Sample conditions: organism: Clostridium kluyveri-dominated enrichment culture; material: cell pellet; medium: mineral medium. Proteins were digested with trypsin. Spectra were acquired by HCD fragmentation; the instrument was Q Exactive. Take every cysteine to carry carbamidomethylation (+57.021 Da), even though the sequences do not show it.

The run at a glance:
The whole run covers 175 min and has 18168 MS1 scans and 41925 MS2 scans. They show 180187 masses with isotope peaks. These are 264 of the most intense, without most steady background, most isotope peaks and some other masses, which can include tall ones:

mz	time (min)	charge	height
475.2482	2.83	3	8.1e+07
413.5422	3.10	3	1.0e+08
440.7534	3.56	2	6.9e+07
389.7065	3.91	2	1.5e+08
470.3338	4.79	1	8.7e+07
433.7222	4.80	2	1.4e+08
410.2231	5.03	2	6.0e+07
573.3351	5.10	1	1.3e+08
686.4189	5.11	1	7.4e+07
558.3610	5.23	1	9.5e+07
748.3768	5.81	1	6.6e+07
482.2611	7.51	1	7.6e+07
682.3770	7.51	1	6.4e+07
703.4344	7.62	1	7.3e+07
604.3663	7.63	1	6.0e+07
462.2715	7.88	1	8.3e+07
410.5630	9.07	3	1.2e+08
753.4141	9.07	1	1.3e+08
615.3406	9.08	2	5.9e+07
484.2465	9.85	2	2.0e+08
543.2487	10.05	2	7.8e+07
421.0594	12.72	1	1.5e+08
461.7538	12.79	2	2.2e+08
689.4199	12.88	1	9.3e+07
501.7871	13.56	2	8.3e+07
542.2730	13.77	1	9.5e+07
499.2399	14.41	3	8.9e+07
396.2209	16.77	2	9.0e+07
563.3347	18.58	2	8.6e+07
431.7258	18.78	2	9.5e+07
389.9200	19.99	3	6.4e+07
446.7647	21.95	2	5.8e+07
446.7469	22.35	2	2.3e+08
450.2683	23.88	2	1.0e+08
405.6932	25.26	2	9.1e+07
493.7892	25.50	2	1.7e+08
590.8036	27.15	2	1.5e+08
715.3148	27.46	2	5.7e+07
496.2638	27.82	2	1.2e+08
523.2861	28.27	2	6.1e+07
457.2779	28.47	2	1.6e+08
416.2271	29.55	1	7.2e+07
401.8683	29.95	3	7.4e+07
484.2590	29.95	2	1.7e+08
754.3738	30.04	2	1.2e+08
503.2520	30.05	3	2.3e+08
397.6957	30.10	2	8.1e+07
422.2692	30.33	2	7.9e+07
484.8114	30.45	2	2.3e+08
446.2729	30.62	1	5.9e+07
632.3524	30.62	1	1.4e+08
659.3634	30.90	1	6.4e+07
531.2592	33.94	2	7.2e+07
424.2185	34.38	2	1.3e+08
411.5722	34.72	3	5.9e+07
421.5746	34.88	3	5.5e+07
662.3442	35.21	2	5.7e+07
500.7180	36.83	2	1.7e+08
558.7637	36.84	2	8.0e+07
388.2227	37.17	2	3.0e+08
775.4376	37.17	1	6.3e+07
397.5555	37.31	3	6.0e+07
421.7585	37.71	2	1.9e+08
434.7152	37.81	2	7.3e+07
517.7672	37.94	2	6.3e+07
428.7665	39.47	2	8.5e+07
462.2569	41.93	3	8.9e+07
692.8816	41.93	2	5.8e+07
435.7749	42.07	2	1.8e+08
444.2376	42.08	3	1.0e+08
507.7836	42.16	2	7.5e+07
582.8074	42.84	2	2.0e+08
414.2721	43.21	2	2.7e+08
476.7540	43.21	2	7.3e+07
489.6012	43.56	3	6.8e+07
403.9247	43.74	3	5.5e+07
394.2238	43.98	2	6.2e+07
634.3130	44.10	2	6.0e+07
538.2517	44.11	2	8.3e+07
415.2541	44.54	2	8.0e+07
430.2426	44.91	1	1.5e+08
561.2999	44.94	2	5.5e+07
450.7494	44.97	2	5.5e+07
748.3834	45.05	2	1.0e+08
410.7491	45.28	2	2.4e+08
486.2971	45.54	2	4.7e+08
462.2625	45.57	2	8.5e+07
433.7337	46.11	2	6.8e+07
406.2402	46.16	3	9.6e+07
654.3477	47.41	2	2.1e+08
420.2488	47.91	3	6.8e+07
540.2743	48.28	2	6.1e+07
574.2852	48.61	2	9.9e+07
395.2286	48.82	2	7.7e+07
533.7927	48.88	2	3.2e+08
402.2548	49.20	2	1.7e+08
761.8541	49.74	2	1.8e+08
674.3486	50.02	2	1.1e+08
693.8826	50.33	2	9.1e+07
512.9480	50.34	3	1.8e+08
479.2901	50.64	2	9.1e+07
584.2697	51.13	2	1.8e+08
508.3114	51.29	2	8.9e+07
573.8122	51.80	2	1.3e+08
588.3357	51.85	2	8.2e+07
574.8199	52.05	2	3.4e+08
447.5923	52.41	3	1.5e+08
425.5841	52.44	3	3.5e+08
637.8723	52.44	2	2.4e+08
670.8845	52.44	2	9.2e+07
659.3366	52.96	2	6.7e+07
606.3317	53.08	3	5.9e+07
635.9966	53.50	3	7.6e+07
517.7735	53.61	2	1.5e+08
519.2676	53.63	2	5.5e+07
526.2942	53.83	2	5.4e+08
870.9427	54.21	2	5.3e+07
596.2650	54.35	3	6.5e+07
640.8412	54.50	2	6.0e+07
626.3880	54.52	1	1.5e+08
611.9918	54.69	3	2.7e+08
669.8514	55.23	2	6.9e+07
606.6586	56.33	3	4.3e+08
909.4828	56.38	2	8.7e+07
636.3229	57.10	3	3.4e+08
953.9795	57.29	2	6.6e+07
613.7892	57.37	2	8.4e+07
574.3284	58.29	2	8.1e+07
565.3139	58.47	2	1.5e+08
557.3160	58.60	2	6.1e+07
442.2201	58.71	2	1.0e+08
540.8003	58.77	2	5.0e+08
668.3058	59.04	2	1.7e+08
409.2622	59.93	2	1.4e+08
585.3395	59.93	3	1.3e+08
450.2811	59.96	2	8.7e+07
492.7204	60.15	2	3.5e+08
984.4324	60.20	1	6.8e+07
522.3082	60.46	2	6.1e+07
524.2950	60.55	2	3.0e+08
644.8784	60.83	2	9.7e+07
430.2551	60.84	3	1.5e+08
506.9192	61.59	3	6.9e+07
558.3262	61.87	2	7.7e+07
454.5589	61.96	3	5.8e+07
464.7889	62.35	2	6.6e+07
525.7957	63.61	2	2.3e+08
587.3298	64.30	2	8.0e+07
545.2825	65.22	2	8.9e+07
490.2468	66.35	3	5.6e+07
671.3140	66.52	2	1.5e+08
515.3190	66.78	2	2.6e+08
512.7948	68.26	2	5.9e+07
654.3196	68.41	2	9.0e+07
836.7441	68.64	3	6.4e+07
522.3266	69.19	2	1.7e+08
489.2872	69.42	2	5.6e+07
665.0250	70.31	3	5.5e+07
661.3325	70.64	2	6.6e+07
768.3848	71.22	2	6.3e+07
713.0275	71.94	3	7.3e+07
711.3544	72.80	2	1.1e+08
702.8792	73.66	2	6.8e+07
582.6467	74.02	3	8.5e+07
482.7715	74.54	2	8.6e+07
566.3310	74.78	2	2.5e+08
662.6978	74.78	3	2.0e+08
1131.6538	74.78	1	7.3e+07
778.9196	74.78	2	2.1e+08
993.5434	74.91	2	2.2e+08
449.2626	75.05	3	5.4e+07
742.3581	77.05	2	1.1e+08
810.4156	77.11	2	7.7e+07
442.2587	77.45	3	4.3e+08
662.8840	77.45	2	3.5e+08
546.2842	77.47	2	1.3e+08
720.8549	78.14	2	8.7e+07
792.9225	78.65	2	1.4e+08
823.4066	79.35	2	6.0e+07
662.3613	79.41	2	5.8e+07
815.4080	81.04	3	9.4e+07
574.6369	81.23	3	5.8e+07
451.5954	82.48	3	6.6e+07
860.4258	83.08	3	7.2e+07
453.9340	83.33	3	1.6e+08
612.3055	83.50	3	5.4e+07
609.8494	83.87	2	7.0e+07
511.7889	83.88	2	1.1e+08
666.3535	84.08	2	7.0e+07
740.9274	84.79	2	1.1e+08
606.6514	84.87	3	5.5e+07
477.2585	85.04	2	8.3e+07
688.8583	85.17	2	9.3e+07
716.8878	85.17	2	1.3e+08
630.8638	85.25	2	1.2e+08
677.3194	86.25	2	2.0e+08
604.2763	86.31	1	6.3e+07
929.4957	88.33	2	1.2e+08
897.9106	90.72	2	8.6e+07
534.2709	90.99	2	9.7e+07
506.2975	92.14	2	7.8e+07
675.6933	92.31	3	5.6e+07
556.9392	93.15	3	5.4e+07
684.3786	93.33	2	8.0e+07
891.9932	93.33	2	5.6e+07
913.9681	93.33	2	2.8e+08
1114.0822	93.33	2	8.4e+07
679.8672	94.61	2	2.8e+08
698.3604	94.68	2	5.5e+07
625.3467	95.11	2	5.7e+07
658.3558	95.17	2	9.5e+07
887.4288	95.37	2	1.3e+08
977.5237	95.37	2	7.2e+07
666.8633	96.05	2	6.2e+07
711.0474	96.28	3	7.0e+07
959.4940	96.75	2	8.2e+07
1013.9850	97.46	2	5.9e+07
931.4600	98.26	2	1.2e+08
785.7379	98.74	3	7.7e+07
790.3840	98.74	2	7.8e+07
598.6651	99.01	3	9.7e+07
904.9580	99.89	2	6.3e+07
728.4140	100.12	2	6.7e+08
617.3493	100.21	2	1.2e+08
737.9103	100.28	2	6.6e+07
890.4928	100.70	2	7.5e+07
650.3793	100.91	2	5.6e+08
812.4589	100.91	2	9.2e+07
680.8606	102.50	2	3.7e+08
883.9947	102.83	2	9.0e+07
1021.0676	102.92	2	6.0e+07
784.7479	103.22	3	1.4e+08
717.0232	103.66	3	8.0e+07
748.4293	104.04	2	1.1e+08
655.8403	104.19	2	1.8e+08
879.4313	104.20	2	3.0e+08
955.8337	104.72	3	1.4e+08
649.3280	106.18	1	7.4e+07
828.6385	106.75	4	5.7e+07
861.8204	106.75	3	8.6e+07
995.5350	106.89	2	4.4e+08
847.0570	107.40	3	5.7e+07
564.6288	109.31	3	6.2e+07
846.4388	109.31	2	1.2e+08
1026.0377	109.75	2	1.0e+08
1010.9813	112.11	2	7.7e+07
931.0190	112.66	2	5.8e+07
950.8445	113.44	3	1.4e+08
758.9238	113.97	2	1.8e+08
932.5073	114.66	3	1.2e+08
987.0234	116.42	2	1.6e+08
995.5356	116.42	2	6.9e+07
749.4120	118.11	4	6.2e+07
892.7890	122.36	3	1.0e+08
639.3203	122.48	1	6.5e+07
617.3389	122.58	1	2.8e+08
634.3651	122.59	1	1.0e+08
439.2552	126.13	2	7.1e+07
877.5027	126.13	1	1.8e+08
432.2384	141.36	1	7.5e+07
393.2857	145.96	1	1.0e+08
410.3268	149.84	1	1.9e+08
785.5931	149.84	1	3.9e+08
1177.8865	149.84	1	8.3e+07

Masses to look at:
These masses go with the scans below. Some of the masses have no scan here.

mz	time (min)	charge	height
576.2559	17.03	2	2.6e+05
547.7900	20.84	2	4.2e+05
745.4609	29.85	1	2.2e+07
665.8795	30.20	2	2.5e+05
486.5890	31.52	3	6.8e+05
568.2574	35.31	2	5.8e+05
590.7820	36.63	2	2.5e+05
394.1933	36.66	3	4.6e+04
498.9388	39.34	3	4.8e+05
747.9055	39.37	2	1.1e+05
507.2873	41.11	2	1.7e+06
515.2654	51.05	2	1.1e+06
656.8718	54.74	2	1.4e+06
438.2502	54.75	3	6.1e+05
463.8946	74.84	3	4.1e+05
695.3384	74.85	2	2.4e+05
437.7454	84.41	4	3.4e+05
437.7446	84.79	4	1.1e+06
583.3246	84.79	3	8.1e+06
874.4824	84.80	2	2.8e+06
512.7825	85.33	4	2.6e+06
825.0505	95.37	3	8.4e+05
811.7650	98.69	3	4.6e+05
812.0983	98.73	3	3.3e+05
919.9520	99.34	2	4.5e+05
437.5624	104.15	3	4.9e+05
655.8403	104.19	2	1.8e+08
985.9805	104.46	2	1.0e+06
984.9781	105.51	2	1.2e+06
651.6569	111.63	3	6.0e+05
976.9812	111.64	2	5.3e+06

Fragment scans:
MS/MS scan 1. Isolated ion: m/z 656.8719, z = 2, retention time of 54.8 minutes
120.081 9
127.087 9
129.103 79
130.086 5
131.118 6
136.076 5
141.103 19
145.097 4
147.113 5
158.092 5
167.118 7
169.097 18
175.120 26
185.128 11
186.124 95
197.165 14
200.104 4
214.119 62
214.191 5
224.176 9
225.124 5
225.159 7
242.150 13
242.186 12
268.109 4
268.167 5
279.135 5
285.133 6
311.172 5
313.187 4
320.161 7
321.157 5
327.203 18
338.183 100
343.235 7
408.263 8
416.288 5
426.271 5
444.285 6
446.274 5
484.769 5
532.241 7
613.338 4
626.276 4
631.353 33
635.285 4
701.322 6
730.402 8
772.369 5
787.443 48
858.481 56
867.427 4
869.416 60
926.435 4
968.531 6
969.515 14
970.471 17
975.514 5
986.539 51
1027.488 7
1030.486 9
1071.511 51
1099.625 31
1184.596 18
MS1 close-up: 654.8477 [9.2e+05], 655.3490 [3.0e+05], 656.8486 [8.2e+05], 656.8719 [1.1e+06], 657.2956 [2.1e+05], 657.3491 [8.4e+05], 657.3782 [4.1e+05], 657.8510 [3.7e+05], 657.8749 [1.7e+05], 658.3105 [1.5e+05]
Matches:
1. NVIQAGVGQSLAR: 99%
Fragment matches: 175.120 y1, 446.274 y4, 631.353 y6, 787.443 y8, 858.481 y9, 986.539 y10, 1099.625 y11, 214.119 b2, 327.203 b3, 158.092 y1-NH3, 613.338 y6-H2O, 968.531 y10-H2O, 969.515 y10-NH3, 484.769 y10-H2O^2, 186.124 a2, 185.128 internal LA, 200.104 internal QA, 242.150 internal IQ, 313.187 internal IQA

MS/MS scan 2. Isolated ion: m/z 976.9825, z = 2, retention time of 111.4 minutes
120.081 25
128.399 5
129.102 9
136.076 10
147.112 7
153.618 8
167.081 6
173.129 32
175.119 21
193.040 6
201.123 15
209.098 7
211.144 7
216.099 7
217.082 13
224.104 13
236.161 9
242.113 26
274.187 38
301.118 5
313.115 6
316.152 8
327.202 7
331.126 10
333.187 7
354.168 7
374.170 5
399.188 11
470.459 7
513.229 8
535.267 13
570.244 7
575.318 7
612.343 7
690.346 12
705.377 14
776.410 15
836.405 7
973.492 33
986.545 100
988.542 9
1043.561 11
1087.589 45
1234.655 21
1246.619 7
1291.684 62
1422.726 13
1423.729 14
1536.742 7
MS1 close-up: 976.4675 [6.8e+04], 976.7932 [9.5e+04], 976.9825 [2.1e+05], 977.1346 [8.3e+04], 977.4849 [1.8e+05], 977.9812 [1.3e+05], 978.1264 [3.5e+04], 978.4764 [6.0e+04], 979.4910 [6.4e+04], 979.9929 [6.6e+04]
Matches:
1. SIDTNMGFTPLAGLAMGTR: 99%
Fragment matches: 175.119 y1, 333.187 y3, 535.267 y5, 705.377 y7, 776.410 y8, 986.545 y10, 1087.589 y11, 1234.655 y12, 1291.684 y13, 1422.726 y14, 1536.742 y15, 201.123 b2, 316.152 b3, 399.188 b4-H2O, 513.229 b5-H2O, 173.129 a2, 211.144 internal PL, 216.099 internal TN, 217.082 internal DT, 313.115 internal DTN-H2O, 331.126 internal DTN, 120.081 Imm-F, 1423.729 y14 13C

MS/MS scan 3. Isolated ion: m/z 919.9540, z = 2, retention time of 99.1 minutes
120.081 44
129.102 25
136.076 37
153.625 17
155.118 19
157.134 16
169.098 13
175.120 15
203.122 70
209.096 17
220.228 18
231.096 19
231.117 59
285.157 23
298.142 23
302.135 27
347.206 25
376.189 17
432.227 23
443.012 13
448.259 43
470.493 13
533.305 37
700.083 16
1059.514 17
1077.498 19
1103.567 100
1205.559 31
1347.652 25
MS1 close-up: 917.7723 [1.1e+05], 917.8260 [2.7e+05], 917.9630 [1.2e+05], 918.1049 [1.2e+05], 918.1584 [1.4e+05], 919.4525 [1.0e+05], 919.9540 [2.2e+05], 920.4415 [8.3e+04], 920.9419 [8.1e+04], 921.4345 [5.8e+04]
Matches:
1. VMLFDEPSTGLDVSATR with an M+1 precursor: 90%
Fragment matches: 175.120 y1, 347.206 y3, 533.305 y5, 1103.567 y11, 1347.652 y13, 231.117 b2, 1077.498 b10, 203.122 a2, 302.135 internal DVS, 376.189 internal LFD, 120.081 Imm-F

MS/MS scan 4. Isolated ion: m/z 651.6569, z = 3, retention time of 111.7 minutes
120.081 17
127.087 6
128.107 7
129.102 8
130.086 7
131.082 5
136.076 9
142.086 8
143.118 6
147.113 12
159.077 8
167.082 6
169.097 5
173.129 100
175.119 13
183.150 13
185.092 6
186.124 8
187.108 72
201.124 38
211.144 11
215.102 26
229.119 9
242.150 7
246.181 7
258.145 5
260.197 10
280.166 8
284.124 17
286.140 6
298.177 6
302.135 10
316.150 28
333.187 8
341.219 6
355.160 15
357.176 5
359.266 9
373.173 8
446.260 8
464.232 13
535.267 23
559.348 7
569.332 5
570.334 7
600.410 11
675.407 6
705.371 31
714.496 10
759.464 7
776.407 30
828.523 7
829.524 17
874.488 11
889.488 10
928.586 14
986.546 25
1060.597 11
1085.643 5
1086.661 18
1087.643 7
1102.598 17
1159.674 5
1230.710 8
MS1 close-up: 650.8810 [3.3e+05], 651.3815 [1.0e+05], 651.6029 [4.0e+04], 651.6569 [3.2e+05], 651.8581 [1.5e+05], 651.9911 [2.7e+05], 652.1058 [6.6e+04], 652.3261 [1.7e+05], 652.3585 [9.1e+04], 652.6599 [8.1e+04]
Same neutral mass as scan 2, in a different charge state and at about the same time. Recurring here: scan 2's b2, b3, y1, y3, y5, y7, y8 and y10.
Matches:
1. SIDTNMGFTPLAGLAMGTR: 99%
Fragment matches: 175.119 y1, 333.187 y3, 464.232 y4, 535.267 y5, 705.371 y7, 776.407 y8, 889.488 y9, 986.546 y10, 201.124 b2, 316.150 b3, 173.129 a2, 242.150 internal LAG, 120.081 Imm-F
Likely interfering peptide: DVSAVDLGAIVIK (2+), giving 147.113 y1, 215.102 b2, 260.197 y2, 302.135 b3, 359.266 y3, 373.173 b4, 600.410 y6, 828.523 y8

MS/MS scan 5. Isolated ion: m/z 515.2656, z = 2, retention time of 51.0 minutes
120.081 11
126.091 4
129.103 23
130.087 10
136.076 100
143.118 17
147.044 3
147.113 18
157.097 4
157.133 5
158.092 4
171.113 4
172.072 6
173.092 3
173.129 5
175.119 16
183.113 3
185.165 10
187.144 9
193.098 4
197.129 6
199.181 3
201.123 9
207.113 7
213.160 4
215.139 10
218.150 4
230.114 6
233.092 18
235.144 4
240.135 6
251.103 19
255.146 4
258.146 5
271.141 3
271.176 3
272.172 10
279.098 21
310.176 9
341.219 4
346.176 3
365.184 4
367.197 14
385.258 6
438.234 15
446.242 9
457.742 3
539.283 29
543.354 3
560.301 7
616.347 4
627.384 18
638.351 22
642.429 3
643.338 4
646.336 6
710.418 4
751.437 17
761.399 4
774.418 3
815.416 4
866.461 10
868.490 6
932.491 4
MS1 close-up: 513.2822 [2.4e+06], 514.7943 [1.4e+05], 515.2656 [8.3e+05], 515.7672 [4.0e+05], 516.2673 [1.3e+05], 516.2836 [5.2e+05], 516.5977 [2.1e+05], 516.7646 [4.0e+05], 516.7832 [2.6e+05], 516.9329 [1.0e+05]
Matches:
1. YDIVTAGYK: 99%
Fragment matches: 147.113 y1, 310.176 y2, 367.197 y3, 438.234 y4, 539.283 y5, 638.351 y6, 751.437 y7, 866.461 y8, 279.098 b2, 129.103 y1-H2O, 130.087 y1-NH3, 251.103 a2, 173.092 internal TA, 173.129 internal VT-CO, 183.113 internal VT-H2O, 185.165 internal IV-CO, 201.123 internal VT, 213.160 internal IV, 230.114 internal TAG, 136.076 Imm-Y

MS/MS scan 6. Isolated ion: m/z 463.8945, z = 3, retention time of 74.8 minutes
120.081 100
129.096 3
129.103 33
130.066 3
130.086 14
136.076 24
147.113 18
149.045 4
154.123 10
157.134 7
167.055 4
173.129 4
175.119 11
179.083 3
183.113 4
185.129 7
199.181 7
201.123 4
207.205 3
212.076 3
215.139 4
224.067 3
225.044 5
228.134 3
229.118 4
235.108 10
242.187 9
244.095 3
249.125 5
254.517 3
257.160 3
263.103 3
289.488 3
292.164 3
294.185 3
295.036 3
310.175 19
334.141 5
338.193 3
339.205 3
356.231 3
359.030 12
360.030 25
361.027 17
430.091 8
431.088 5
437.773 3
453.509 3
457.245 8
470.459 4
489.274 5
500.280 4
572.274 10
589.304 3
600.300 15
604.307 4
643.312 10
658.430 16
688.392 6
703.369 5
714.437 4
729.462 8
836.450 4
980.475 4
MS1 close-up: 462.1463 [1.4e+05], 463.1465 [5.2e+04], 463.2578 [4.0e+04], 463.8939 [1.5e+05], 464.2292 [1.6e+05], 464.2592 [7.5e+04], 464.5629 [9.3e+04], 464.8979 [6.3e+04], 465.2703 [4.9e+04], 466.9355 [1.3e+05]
Matches:
1. KLNEDFADFYK: 99%
Fragment matches: 147.113 y1, 310.175 y2, 457.245 y3, 572.274 y4, 643.312 y5, 242.187 b2, 356.231 b3, 600.300 b5, 129.103 y1-H2O, 130.086 y1-NH3, 292.164 y2-H2O, 339.205 b3-NH3, 228.134 internal LN, 235.108 internal DF-CO, 244.095 internal NE, 263.103 internal DF, 334.141 internal DFA, 120.081 Imm-F, 136.076 Imm-Y

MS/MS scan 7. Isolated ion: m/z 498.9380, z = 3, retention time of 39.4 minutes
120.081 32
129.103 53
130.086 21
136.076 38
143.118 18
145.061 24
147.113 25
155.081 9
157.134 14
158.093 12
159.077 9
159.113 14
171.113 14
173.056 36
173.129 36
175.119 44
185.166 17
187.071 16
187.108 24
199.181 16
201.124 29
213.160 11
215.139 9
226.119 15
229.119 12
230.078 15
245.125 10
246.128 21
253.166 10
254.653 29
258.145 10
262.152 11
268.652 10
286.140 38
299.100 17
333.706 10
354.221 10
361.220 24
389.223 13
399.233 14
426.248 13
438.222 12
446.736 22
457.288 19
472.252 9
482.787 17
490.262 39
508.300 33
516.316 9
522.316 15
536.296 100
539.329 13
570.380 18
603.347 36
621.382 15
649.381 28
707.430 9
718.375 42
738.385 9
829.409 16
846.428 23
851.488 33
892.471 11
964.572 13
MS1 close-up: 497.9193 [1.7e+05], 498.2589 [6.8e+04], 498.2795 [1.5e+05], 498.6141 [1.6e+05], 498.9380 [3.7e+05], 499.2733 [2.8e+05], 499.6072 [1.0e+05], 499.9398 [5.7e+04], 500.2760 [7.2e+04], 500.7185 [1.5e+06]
Matches:
1. IREHLQDLEVSR: 99%
Fragment matches: 175.119 y1, 262.152 y2, 361.220 y3, 490.262 y4, 603.347 y5, 718.375 y6, 846.428 y7, 399.233 b3, 536.296 b4, 268.652 b4^2, 649.381 b5, 389.223 b6^2, 892.471 b7, 446.736 b7^2, 158.093 y1-NH3, 245.125 y2-NH3, 472.252 y4-H2O, 829.409 y7-NH3, 253.166 b2-NH3, 438.222 b7-NH3^2, 508.300 a4, 621.382 a5

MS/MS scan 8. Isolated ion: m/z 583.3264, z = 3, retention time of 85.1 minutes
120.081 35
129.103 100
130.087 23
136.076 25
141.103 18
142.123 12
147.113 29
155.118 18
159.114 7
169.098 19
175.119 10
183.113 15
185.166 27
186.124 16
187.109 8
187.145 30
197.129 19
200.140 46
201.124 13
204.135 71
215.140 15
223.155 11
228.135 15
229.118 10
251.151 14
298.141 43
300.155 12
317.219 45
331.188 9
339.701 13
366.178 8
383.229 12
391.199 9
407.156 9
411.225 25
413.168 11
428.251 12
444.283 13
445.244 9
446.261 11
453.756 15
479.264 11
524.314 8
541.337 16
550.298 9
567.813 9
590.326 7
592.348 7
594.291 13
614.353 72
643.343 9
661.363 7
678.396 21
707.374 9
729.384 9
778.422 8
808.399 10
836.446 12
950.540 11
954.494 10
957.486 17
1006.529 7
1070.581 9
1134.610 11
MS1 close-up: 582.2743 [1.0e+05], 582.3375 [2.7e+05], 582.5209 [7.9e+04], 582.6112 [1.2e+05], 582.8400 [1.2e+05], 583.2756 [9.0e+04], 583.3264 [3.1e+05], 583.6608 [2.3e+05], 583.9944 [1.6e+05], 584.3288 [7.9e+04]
Matches:
1. KADIIHIDIDPAEIGK: 99%
Fragment matches: 147.113 y1, 204.135 y2, 317.219 y3, 159.114 y3^2, 446.261 y4, 614.353 y6, 729.384 y7, 957.486 y9, 1070.581 y10, 200.140 b2, 428.251 b4, 541.337 b5, 678.396 b6, 339.701 b6^2, 453.756 b8^2, 1134.610 b10, 567.813 b10^2, 129.103 y1-H2O, 130.087 y1-NH3, 186.124 y2-H2O, 187.109 y2-NH3, 183.113 b2-NH3, 298.141 b3-NH3, 411.225 b4-NH3, 524.314 b5-NH3, 661.363 b6-NH3, 331.188 b6-NH3^2, 445.244 b8-NH3^2, 643.343 b12-NH3^2, 707.374 b13-H2O^2, 141.103 internal PA-CO, 169.098 internal PA, 201.124 internal DI-CO, 223.155 internal IH-CO, 229.118 internal DI, 251.151 internal IH, 300.155 internal ADI, 366.178 internal HID, 413.168 internal DPAE, 479.264 internal DIIH

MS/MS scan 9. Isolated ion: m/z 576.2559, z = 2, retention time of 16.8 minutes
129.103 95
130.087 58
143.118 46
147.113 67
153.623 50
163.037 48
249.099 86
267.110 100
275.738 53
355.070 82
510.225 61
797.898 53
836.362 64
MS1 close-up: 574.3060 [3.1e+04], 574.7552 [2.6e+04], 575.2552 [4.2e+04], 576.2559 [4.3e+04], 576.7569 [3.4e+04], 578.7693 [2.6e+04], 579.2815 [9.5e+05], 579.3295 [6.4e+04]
Matches:
1. HEFIDSM[Oxidation]EK: 90%
Fragment matches: 147.113 y1, 510.225 y4, 267.110 b2, 129.103 y1-H2O, 130.087 y1-NH3, 249.099 b2-H2O

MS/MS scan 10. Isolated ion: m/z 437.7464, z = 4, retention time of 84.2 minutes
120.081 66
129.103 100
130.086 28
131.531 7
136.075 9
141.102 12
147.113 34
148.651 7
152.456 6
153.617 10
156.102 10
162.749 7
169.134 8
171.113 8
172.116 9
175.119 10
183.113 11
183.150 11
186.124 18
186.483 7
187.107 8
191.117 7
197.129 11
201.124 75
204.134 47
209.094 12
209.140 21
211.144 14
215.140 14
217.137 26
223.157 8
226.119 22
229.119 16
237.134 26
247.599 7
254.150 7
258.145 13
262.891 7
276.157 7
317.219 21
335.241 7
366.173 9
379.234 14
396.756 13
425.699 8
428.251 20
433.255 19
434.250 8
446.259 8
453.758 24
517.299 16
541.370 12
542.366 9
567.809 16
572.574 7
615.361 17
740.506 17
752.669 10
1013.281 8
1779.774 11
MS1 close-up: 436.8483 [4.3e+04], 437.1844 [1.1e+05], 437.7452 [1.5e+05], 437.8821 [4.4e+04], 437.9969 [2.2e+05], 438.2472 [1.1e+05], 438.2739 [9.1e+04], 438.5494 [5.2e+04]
Same neutral mass as scan 8, in a different charge state. The peaks in common include that scan's b4, b8^2, b10^2, y1, y2, y3 and y4.
Matches:
1. KADIIHIDIDPAEIGK: 99%
Fragment matches: 147.113 y1, 204.134 y2, 317.219 y3, 446.259 y4, 517.299 y5, 428.251 b4, 453.758 b8^2, 567.809 b10^2, 129.103 y1-H2O, 130.086 y1-NH3, 186.124 y2-H2O, 187.107 y2-NH3, 183.113 b2-NH3

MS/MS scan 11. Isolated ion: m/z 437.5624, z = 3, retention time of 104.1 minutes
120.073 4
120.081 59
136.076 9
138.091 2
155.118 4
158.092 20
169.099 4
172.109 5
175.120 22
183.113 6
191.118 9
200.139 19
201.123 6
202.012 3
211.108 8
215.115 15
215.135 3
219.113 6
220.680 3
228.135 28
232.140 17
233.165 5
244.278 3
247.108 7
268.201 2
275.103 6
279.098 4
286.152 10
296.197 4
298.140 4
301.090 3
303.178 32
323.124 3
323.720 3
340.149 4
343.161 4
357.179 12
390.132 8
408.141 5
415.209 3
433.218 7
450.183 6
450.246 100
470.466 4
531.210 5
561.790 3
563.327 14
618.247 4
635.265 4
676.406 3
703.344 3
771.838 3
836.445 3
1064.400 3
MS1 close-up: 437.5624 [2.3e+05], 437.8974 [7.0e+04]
Matches:
1. NLEYDLIFAGR: 99%
Fragment matches: 175.120 y1, 232.140 y2, 303.178 y3, 450.246 y4, 563.327 y5, 676.406 y6, 228.135 b2, 357.179 b3, 635.265 b5, 158.092 y1-NH3, 215.115 y2-NH3, 286.152 y3-NH3, 433.218 y4-NH3, 211.108 b2-NH3, 340.149 b3-NH3, 618.247 b5-NH3, 200.139 a2, 191.118 internal FA-CO, 219.113 internal FA, 279.098 internal YD, 390.132 internal EYD-H2O, 408.141 internal EYD, 120.081 Imm-F, 136.076 Imm-Y

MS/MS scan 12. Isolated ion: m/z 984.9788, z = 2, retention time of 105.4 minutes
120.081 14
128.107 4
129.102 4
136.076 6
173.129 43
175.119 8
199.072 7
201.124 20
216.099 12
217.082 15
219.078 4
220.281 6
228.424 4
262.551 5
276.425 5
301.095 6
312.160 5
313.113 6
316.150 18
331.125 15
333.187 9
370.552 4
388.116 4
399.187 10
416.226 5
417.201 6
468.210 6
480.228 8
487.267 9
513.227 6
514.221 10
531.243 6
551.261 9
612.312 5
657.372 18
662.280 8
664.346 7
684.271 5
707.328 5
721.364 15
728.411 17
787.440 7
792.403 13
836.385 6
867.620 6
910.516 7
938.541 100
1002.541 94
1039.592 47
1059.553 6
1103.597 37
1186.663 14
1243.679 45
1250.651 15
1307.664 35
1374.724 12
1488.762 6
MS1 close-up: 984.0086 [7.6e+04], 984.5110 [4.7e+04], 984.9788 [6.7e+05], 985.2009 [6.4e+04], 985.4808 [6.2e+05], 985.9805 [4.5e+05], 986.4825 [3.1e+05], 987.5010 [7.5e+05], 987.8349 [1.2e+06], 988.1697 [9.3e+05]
Relative to scan 2, the neutral mass is about 15.99 Da heavier. Shared peaks include scan 2's b2, b3, y1 and y3. Shifted by that mass: scan 2's y5 to 551.261, y7 to 721.364, y8 to 792.403, y10 to 1002.541, y11 to 1103.597.
Matches:
1. SIDTNMGFTPLAGLAM[Oxidation]GTR: 99%
Fragment matches: 175.119 y1, 333.187 y3, 480.228 y4, 551.261 y5, 664.346 y6, 721.364 y7, 792.403 y8, 1002.541 y10, 1103.597 y11, 1250.651 y12, 1307.664 y13, 201.124 b2, 316.150 b3, 417.201 b4, 531.243 b5, 662.280 b6, 416.226 y4-CH4SO, 657.372 y7-CH4SO, 728.411 y8-CH4SO, 938.541 y10-CH4SO, 1039.592 y11-CH4SO, 1186.663 y12-CH4SO, 1243.679 y13-CH4SO, 1374.724 y14-CH4SO, 1488.762 y15-CH4SO, 399.187 b4-H2O, 513.227 b5-H2O, 514.221 b5-NH3, 173.129 a2, 199.072 internal DT-H2O, 216.099 internal TN, 217.082 internal DT, 219.078 internal AM[Oxidation], 313.113 internal DTN-H2O, 331.125 internal DTN, 120.081 Imm-F

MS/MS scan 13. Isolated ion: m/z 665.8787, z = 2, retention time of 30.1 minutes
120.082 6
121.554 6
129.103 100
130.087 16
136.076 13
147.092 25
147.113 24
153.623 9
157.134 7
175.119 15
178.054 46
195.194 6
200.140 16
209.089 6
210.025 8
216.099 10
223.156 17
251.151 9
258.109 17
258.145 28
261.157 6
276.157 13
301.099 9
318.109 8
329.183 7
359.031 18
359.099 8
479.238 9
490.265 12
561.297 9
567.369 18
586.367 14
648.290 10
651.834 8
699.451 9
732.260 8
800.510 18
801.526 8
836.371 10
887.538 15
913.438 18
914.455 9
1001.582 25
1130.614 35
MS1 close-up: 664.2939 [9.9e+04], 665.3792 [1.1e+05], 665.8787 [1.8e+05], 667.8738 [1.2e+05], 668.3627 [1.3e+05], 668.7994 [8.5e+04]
Matches:
1. AKENSTILQVAR with an M+1 precursor: 99%
Fragment matches: 175.119 y1, 586.367 y5, 699.451 y6, 800.510 y7, 887.538 y8, 1001.582 y9, 1130.614 y10, 200.140 b2, 329.183 b3

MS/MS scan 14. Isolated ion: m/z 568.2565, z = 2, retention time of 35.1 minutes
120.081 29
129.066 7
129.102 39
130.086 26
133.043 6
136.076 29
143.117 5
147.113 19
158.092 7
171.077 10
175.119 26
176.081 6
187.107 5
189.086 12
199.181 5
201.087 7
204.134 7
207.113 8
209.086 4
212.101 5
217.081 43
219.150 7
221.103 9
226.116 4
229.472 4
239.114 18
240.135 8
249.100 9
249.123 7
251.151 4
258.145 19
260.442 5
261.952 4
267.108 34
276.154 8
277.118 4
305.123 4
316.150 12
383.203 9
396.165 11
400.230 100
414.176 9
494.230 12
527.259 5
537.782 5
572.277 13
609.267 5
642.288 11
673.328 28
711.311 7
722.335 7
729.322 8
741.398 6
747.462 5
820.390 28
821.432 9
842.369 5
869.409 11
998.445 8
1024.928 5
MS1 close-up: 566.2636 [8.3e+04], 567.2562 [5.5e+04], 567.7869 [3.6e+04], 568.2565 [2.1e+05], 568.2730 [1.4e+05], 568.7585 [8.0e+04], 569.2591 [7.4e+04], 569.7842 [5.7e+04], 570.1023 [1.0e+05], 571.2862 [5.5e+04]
Compared with scan 9, the neutral mass is about 16.00 Da lighter. The peaks in common include that scan's b2 and y1. Moved by the same mass: that scan's y4 to 494.230.
Matches:
1. HEFIDSMEK: 99%
Fragment matches: 147.113 y1, 276.154 y2, 494.230 y4, 609.267 y5, 722.335 y6, 869.409 y7, 998.445 y8, 267.108 b2, 414.176 b3, 527.259 b4, 642.288 b5, 729.322 b6, 129.102 y1-H2O, 130.086 y1-NH3, 258.145 y2-H2O, 249.100 b2-H2O, 396.165 b3-H2O, 711.311 b6-H2O, 239.114 a2, 316.150 internal IDS, 120.081 Imm-F

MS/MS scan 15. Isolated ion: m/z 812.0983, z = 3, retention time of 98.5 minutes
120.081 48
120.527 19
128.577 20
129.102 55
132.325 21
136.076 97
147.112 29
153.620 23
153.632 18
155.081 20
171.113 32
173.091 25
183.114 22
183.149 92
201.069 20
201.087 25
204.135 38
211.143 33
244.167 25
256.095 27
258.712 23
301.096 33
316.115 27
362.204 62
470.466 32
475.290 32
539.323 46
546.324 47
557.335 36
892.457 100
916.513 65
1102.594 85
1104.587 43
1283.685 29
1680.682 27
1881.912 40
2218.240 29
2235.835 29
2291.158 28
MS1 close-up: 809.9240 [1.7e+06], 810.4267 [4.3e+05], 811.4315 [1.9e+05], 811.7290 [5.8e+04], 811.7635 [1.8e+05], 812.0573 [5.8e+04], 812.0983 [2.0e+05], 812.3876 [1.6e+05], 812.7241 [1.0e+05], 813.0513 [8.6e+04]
Matches:
1. EVTKVPVYVAEDPISCVALGTGK with an M+2 precursor: 90%
Fragment matches: 147.112 y1, 204.135 y2, 362.204 y4, 475.290 y5, 546.324 y6, 892.457 y9, 1102.594 y11, 557.335 b5, 916.513 b8, 129.102 y1-H2O, 173.091 y4-NH3^2, 539.323 b5-H2O, 171.113 internal VA, 183.149 internal PI-CO, 201.087 internal AE, 211.143 internal PI, 316.115 internal AED, 136.076 Imm-Y

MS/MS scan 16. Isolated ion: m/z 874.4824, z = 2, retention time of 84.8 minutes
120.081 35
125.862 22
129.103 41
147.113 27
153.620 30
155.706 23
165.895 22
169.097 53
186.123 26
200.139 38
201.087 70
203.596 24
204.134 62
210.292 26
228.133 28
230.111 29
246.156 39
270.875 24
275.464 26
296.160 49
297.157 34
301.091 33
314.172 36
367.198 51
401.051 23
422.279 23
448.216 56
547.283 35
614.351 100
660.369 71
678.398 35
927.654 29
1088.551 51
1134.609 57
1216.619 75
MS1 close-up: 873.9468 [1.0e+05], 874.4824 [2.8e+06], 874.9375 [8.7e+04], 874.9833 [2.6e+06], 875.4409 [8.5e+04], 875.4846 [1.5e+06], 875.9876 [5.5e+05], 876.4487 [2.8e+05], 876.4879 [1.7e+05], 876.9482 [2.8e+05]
Same neutral mass as scan 8, in a different charge state and at about the same time. Recurring here: scan 8's b2, b6, b10, y1, y2 and y6.
Matches:
1. KADIIHIDIDPAEIGK: 90%
Fragment matches: 147.113 y1, 204.134 y2, 614.351 y6, 200.139 b2, 678.398 b6, 1134.609 b10, 129.103 y1-H2O, 186.123 y2-H2O, 297.157 b3-H2O, 296.160 internal AEI-H2O, 314.172 internal AEI

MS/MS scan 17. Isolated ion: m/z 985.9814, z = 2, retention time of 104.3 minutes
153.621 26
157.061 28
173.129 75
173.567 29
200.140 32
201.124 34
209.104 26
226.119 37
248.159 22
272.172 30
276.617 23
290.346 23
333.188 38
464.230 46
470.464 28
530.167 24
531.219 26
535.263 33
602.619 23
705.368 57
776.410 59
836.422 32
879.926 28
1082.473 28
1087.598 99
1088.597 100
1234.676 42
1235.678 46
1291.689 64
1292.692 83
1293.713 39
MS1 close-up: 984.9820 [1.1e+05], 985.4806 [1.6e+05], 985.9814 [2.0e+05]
Matches:
1. SIDTNM[Oxidation]GFTPLAGLAMGTR with an M+2 precursor: 98%
Fragment matches: 333.188 y3, 464.230 y4, 535.263 y5, 705.368 y7, 776.410 y8, 1087.598 y11, 1234.676 y12, 1291.689 y13, 201.124 b2, 173.129 a2, 1088.597 y11 13C, 1235.678 y12 13C, 1292.692 y13 13C

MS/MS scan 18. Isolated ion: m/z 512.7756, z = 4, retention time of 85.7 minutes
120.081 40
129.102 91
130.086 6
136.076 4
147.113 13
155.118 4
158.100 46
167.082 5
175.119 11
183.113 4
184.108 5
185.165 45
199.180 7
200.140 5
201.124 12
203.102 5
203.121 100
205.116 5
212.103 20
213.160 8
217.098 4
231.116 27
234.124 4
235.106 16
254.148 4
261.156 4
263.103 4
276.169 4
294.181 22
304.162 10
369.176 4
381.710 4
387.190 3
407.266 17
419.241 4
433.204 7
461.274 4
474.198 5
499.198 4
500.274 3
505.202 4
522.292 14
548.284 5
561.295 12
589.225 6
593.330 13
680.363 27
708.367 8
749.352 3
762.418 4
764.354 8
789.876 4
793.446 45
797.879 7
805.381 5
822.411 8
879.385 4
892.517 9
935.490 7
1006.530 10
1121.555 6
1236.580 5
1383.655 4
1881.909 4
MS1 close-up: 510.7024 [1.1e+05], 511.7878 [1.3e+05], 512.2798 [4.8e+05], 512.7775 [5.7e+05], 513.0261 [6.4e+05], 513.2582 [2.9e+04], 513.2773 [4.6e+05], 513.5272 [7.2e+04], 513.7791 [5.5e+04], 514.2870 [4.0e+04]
Matches:
1. VIIKPNFDDALNFKEER: 99%
Fragment matches: 175.119 y1, 304.162 y2, 433.204 y3, 561.295 y4, 708.367 y5, 822.411 y6, 935.490 y7, 1006.530 y8, 1121.555 y9, 1236.580 y10, 1383.655 y11, 749.352 y12^2, 797.879 y13^2, 213.160 b2, 805.381 y6-NH3, 185.165 a2, 369.176 internal KEE-H2O, 387.190 internal KEE, 474.198 internal PNFD, 589.225 internal PNFDD, 120.081 Imm-F

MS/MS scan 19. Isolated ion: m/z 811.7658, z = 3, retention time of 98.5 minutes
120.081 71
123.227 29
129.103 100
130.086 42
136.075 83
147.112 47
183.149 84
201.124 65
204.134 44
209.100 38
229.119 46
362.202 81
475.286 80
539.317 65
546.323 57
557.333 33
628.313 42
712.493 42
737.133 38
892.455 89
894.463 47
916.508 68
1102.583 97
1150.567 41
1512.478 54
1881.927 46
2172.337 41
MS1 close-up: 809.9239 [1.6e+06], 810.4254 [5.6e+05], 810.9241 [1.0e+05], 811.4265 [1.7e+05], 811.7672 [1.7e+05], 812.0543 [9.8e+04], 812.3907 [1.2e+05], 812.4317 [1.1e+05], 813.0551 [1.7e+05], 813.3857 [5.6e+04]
Matches:
1. EVTKVPVYVAEDPISCVALGTGK with an M+1 precursor: 99%
Fragment matches: 147.112 y1, 204.134 y2, 362.202 y4, 475.286 y5, 546.323 y6, 892.455 y9, 1102.583 y11, 229.119 b2, 557.333 b5, 916.508 b8, 129.103 y1-H2O, 130.086 y1-NH3, 539.317 b5-H2O, 201.124 a2, 628.313 internal PISCVA, 136.075 Imm-Y

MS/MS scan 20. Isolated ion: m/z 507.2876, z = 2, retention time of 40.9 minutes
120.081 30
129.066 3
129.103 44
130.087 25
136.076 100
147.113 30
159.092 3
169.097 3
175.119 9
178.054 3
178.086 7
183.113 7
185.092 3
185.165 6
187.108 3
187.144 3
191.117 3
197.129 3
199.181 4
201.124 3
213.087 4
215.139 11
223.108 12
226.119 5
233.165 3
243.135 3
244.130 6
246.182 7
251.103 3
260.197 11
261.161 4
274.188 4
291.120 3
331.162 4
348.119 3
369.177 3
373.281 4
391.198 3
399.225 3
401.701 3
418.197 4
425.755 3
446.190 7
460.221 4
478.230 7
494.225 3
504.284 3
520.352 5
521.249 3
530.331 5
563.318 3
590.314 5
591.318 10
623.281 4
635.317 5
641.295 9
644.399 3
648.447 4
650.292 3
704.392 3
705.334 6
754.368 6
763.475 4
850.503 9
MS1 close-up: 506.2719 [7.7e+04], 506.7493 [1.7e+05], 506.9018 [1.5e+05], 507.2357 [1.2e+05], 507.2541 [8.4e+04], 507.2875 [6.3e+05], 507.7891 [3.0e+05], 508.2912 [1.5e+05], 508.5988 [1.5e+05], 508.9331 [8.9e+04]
Matches:
1. YSDKFIIK: 99%
Fragment matches: 147.113 y1, 260.197 y2, 373.281 y3, 520.352 y4, 648.447 y5, 763.475 y6, 850.503 y7, 425.755 y7^2, 251.103 b2, 494.225 b4, 641.295 b5, 129.103 y1-H2O, 130.087 y1-NH3, 348.119 b3-H2O, 623.281 b5-H2O, 369.177 b6-NH3^2, 223.108 a2, 233.165 internal FI-CO, 244.130 internal DK, 261.161 internal FI, 331.162 internal SDK, 391.198 internal DKF, 478.230 internal SDKF, 504.284 internal DKFI, 120.081 Imm-F, 136.076 Imm-Y

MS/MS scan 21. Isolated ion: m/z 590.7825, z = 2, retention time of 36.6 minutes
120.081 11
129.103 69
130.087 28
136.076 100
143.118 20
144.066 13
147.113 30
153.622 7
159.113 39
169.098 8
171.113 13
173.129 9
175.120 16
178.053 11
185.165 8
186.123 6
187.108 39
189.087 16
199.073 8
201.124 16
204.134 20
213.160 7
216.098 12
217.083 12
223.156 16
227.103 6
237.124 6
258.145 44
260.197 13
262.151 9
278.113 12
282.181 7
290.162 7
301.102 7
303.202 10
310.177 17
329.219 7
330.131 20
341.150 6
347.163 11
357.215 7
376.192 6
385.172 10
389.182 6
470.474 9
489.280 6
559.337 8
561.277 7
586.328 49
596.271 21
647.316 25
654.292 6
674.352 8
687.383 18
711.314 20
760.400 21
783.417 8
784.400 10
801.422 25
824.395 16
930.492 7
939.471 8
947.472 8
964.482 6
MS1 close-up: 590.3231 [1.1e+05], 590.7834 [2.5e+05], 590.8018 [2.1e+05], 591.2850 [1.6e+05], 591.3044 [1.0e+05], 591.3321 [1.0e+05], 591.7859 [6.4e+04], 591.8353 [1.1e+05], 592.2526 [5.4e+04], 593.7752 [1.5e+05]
Matches:
1. DTYNTPLNSR: 99%
Fragment matches: 175.120 y1, 262.151 y2, 376.192 y3, 489.280 y4, 586.328 y5, 687.383 y6, 801.422 y7, 964.482 y8, 217.083 b2, 783.417 y7-H2O, 784.400 y7-NH3, 947.472 y8-NH3, 199.073 b2-H2O, 189.087 a2, 136.076 Imm-Y

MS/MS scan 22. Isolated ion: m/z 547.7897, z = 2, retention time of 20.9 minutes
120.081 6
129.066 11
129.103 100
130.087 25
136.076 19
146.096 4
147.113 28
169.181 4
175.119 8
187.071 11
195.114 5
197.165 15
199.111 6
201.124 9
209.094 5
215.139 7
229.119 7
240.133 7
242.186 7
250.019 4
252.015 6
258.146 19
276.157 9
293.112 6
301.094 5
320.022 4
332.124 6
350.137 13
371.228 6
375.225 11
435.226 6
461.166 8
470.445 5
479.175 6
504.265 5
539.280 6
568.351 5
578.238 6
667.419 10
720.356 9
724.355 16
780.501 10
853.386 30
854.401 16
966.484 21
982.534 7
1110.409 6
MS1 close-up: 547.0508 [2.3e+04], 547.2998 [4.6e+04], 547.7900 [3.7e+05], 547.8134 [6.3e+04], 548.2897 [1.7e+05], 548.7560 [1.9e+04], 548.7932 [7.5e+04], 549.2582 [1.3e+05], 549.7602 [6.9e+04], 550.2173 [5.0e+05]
Matches:
1. KLEGYEVEK: 99%
Fragment matches: 147.113 y1, 276.157 y2, 375.225 y3, 504.265 y4, 724.355 y6, 853.386 y7, 966.484 y8, 242.186 b2, 371.228 b3, 720.356 b6, 129.103 y1-H2O, 130.087 y1-NH3, 258.146 y2-H2O, 539.280 prec-NH3^2, 332.124 internal EGY-H2O, 350.137 internal EGY, 479.175 internal EGYE, 136.076 Imm-Y

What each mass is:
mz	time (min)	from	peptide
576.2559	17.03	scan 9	HEFIDSM[Oxidation]EK
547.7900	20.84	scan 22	KLEGYEVEK
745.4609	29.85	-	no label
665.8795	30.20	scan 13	AKENSTILQVAR with an M+1 precursor
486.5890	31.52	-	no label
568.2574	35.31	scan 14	HEFIDSMEK
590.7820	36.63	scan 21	DTYNTPLNSR
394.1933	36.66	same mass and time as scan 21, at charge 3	DTYNTPLNSR
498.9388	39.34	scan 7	IREHLQDLEVSR
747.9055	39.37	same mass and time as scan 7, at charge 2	IREHLQDLEVSR
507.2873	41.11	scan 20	YSDKFIIK
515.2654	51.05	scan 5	YDIVTAGYK
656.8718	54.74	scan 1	NVIQAGVGQSLAR
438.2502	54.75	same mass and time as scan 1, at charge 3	NVIQAGVGQSLAR
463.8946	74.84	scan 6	KLNEDFADFYK
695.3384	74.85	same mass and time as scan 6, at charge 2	KLNEDFADFYK
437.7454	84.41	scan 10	KADIIHIDIDPAEIGK
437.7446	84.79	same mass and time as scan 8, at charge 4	KADIIHIDIDPAEIGK
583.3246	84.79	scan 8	KADIIHIDIDPAEIGK
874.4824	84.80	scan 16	KADIIHIDIDPAEIGK
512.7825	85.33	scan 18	VIIKPNFDDALNFKEER
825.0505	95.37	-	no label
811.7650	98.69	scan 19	EVTKVPVYVAEDPISCVALGTGK with an M+1 precursor
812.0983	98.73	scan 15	EVTKVPVYVAEDPISCVALGTGK with an M+2 precursor
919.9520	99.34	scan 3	VMLFDEPSTGLDVSATR with an M+1 precursor
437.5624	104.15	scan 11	NLEYDLIFAGR
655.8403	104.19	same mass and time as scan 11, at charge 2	NLEYDLIFAGR
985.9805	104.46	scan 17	SIDTNM[Oxidation]GFTPLAGLAMGTR with an M+2 precursor
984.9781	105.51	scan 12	SIDTNMGFTPLAGLAM[Oxidation]GTR
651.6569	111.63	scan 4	SIDTNMGFTPLAGLAMGTR
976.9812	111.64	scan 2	SIDTNMGFTPLAGLAMGTR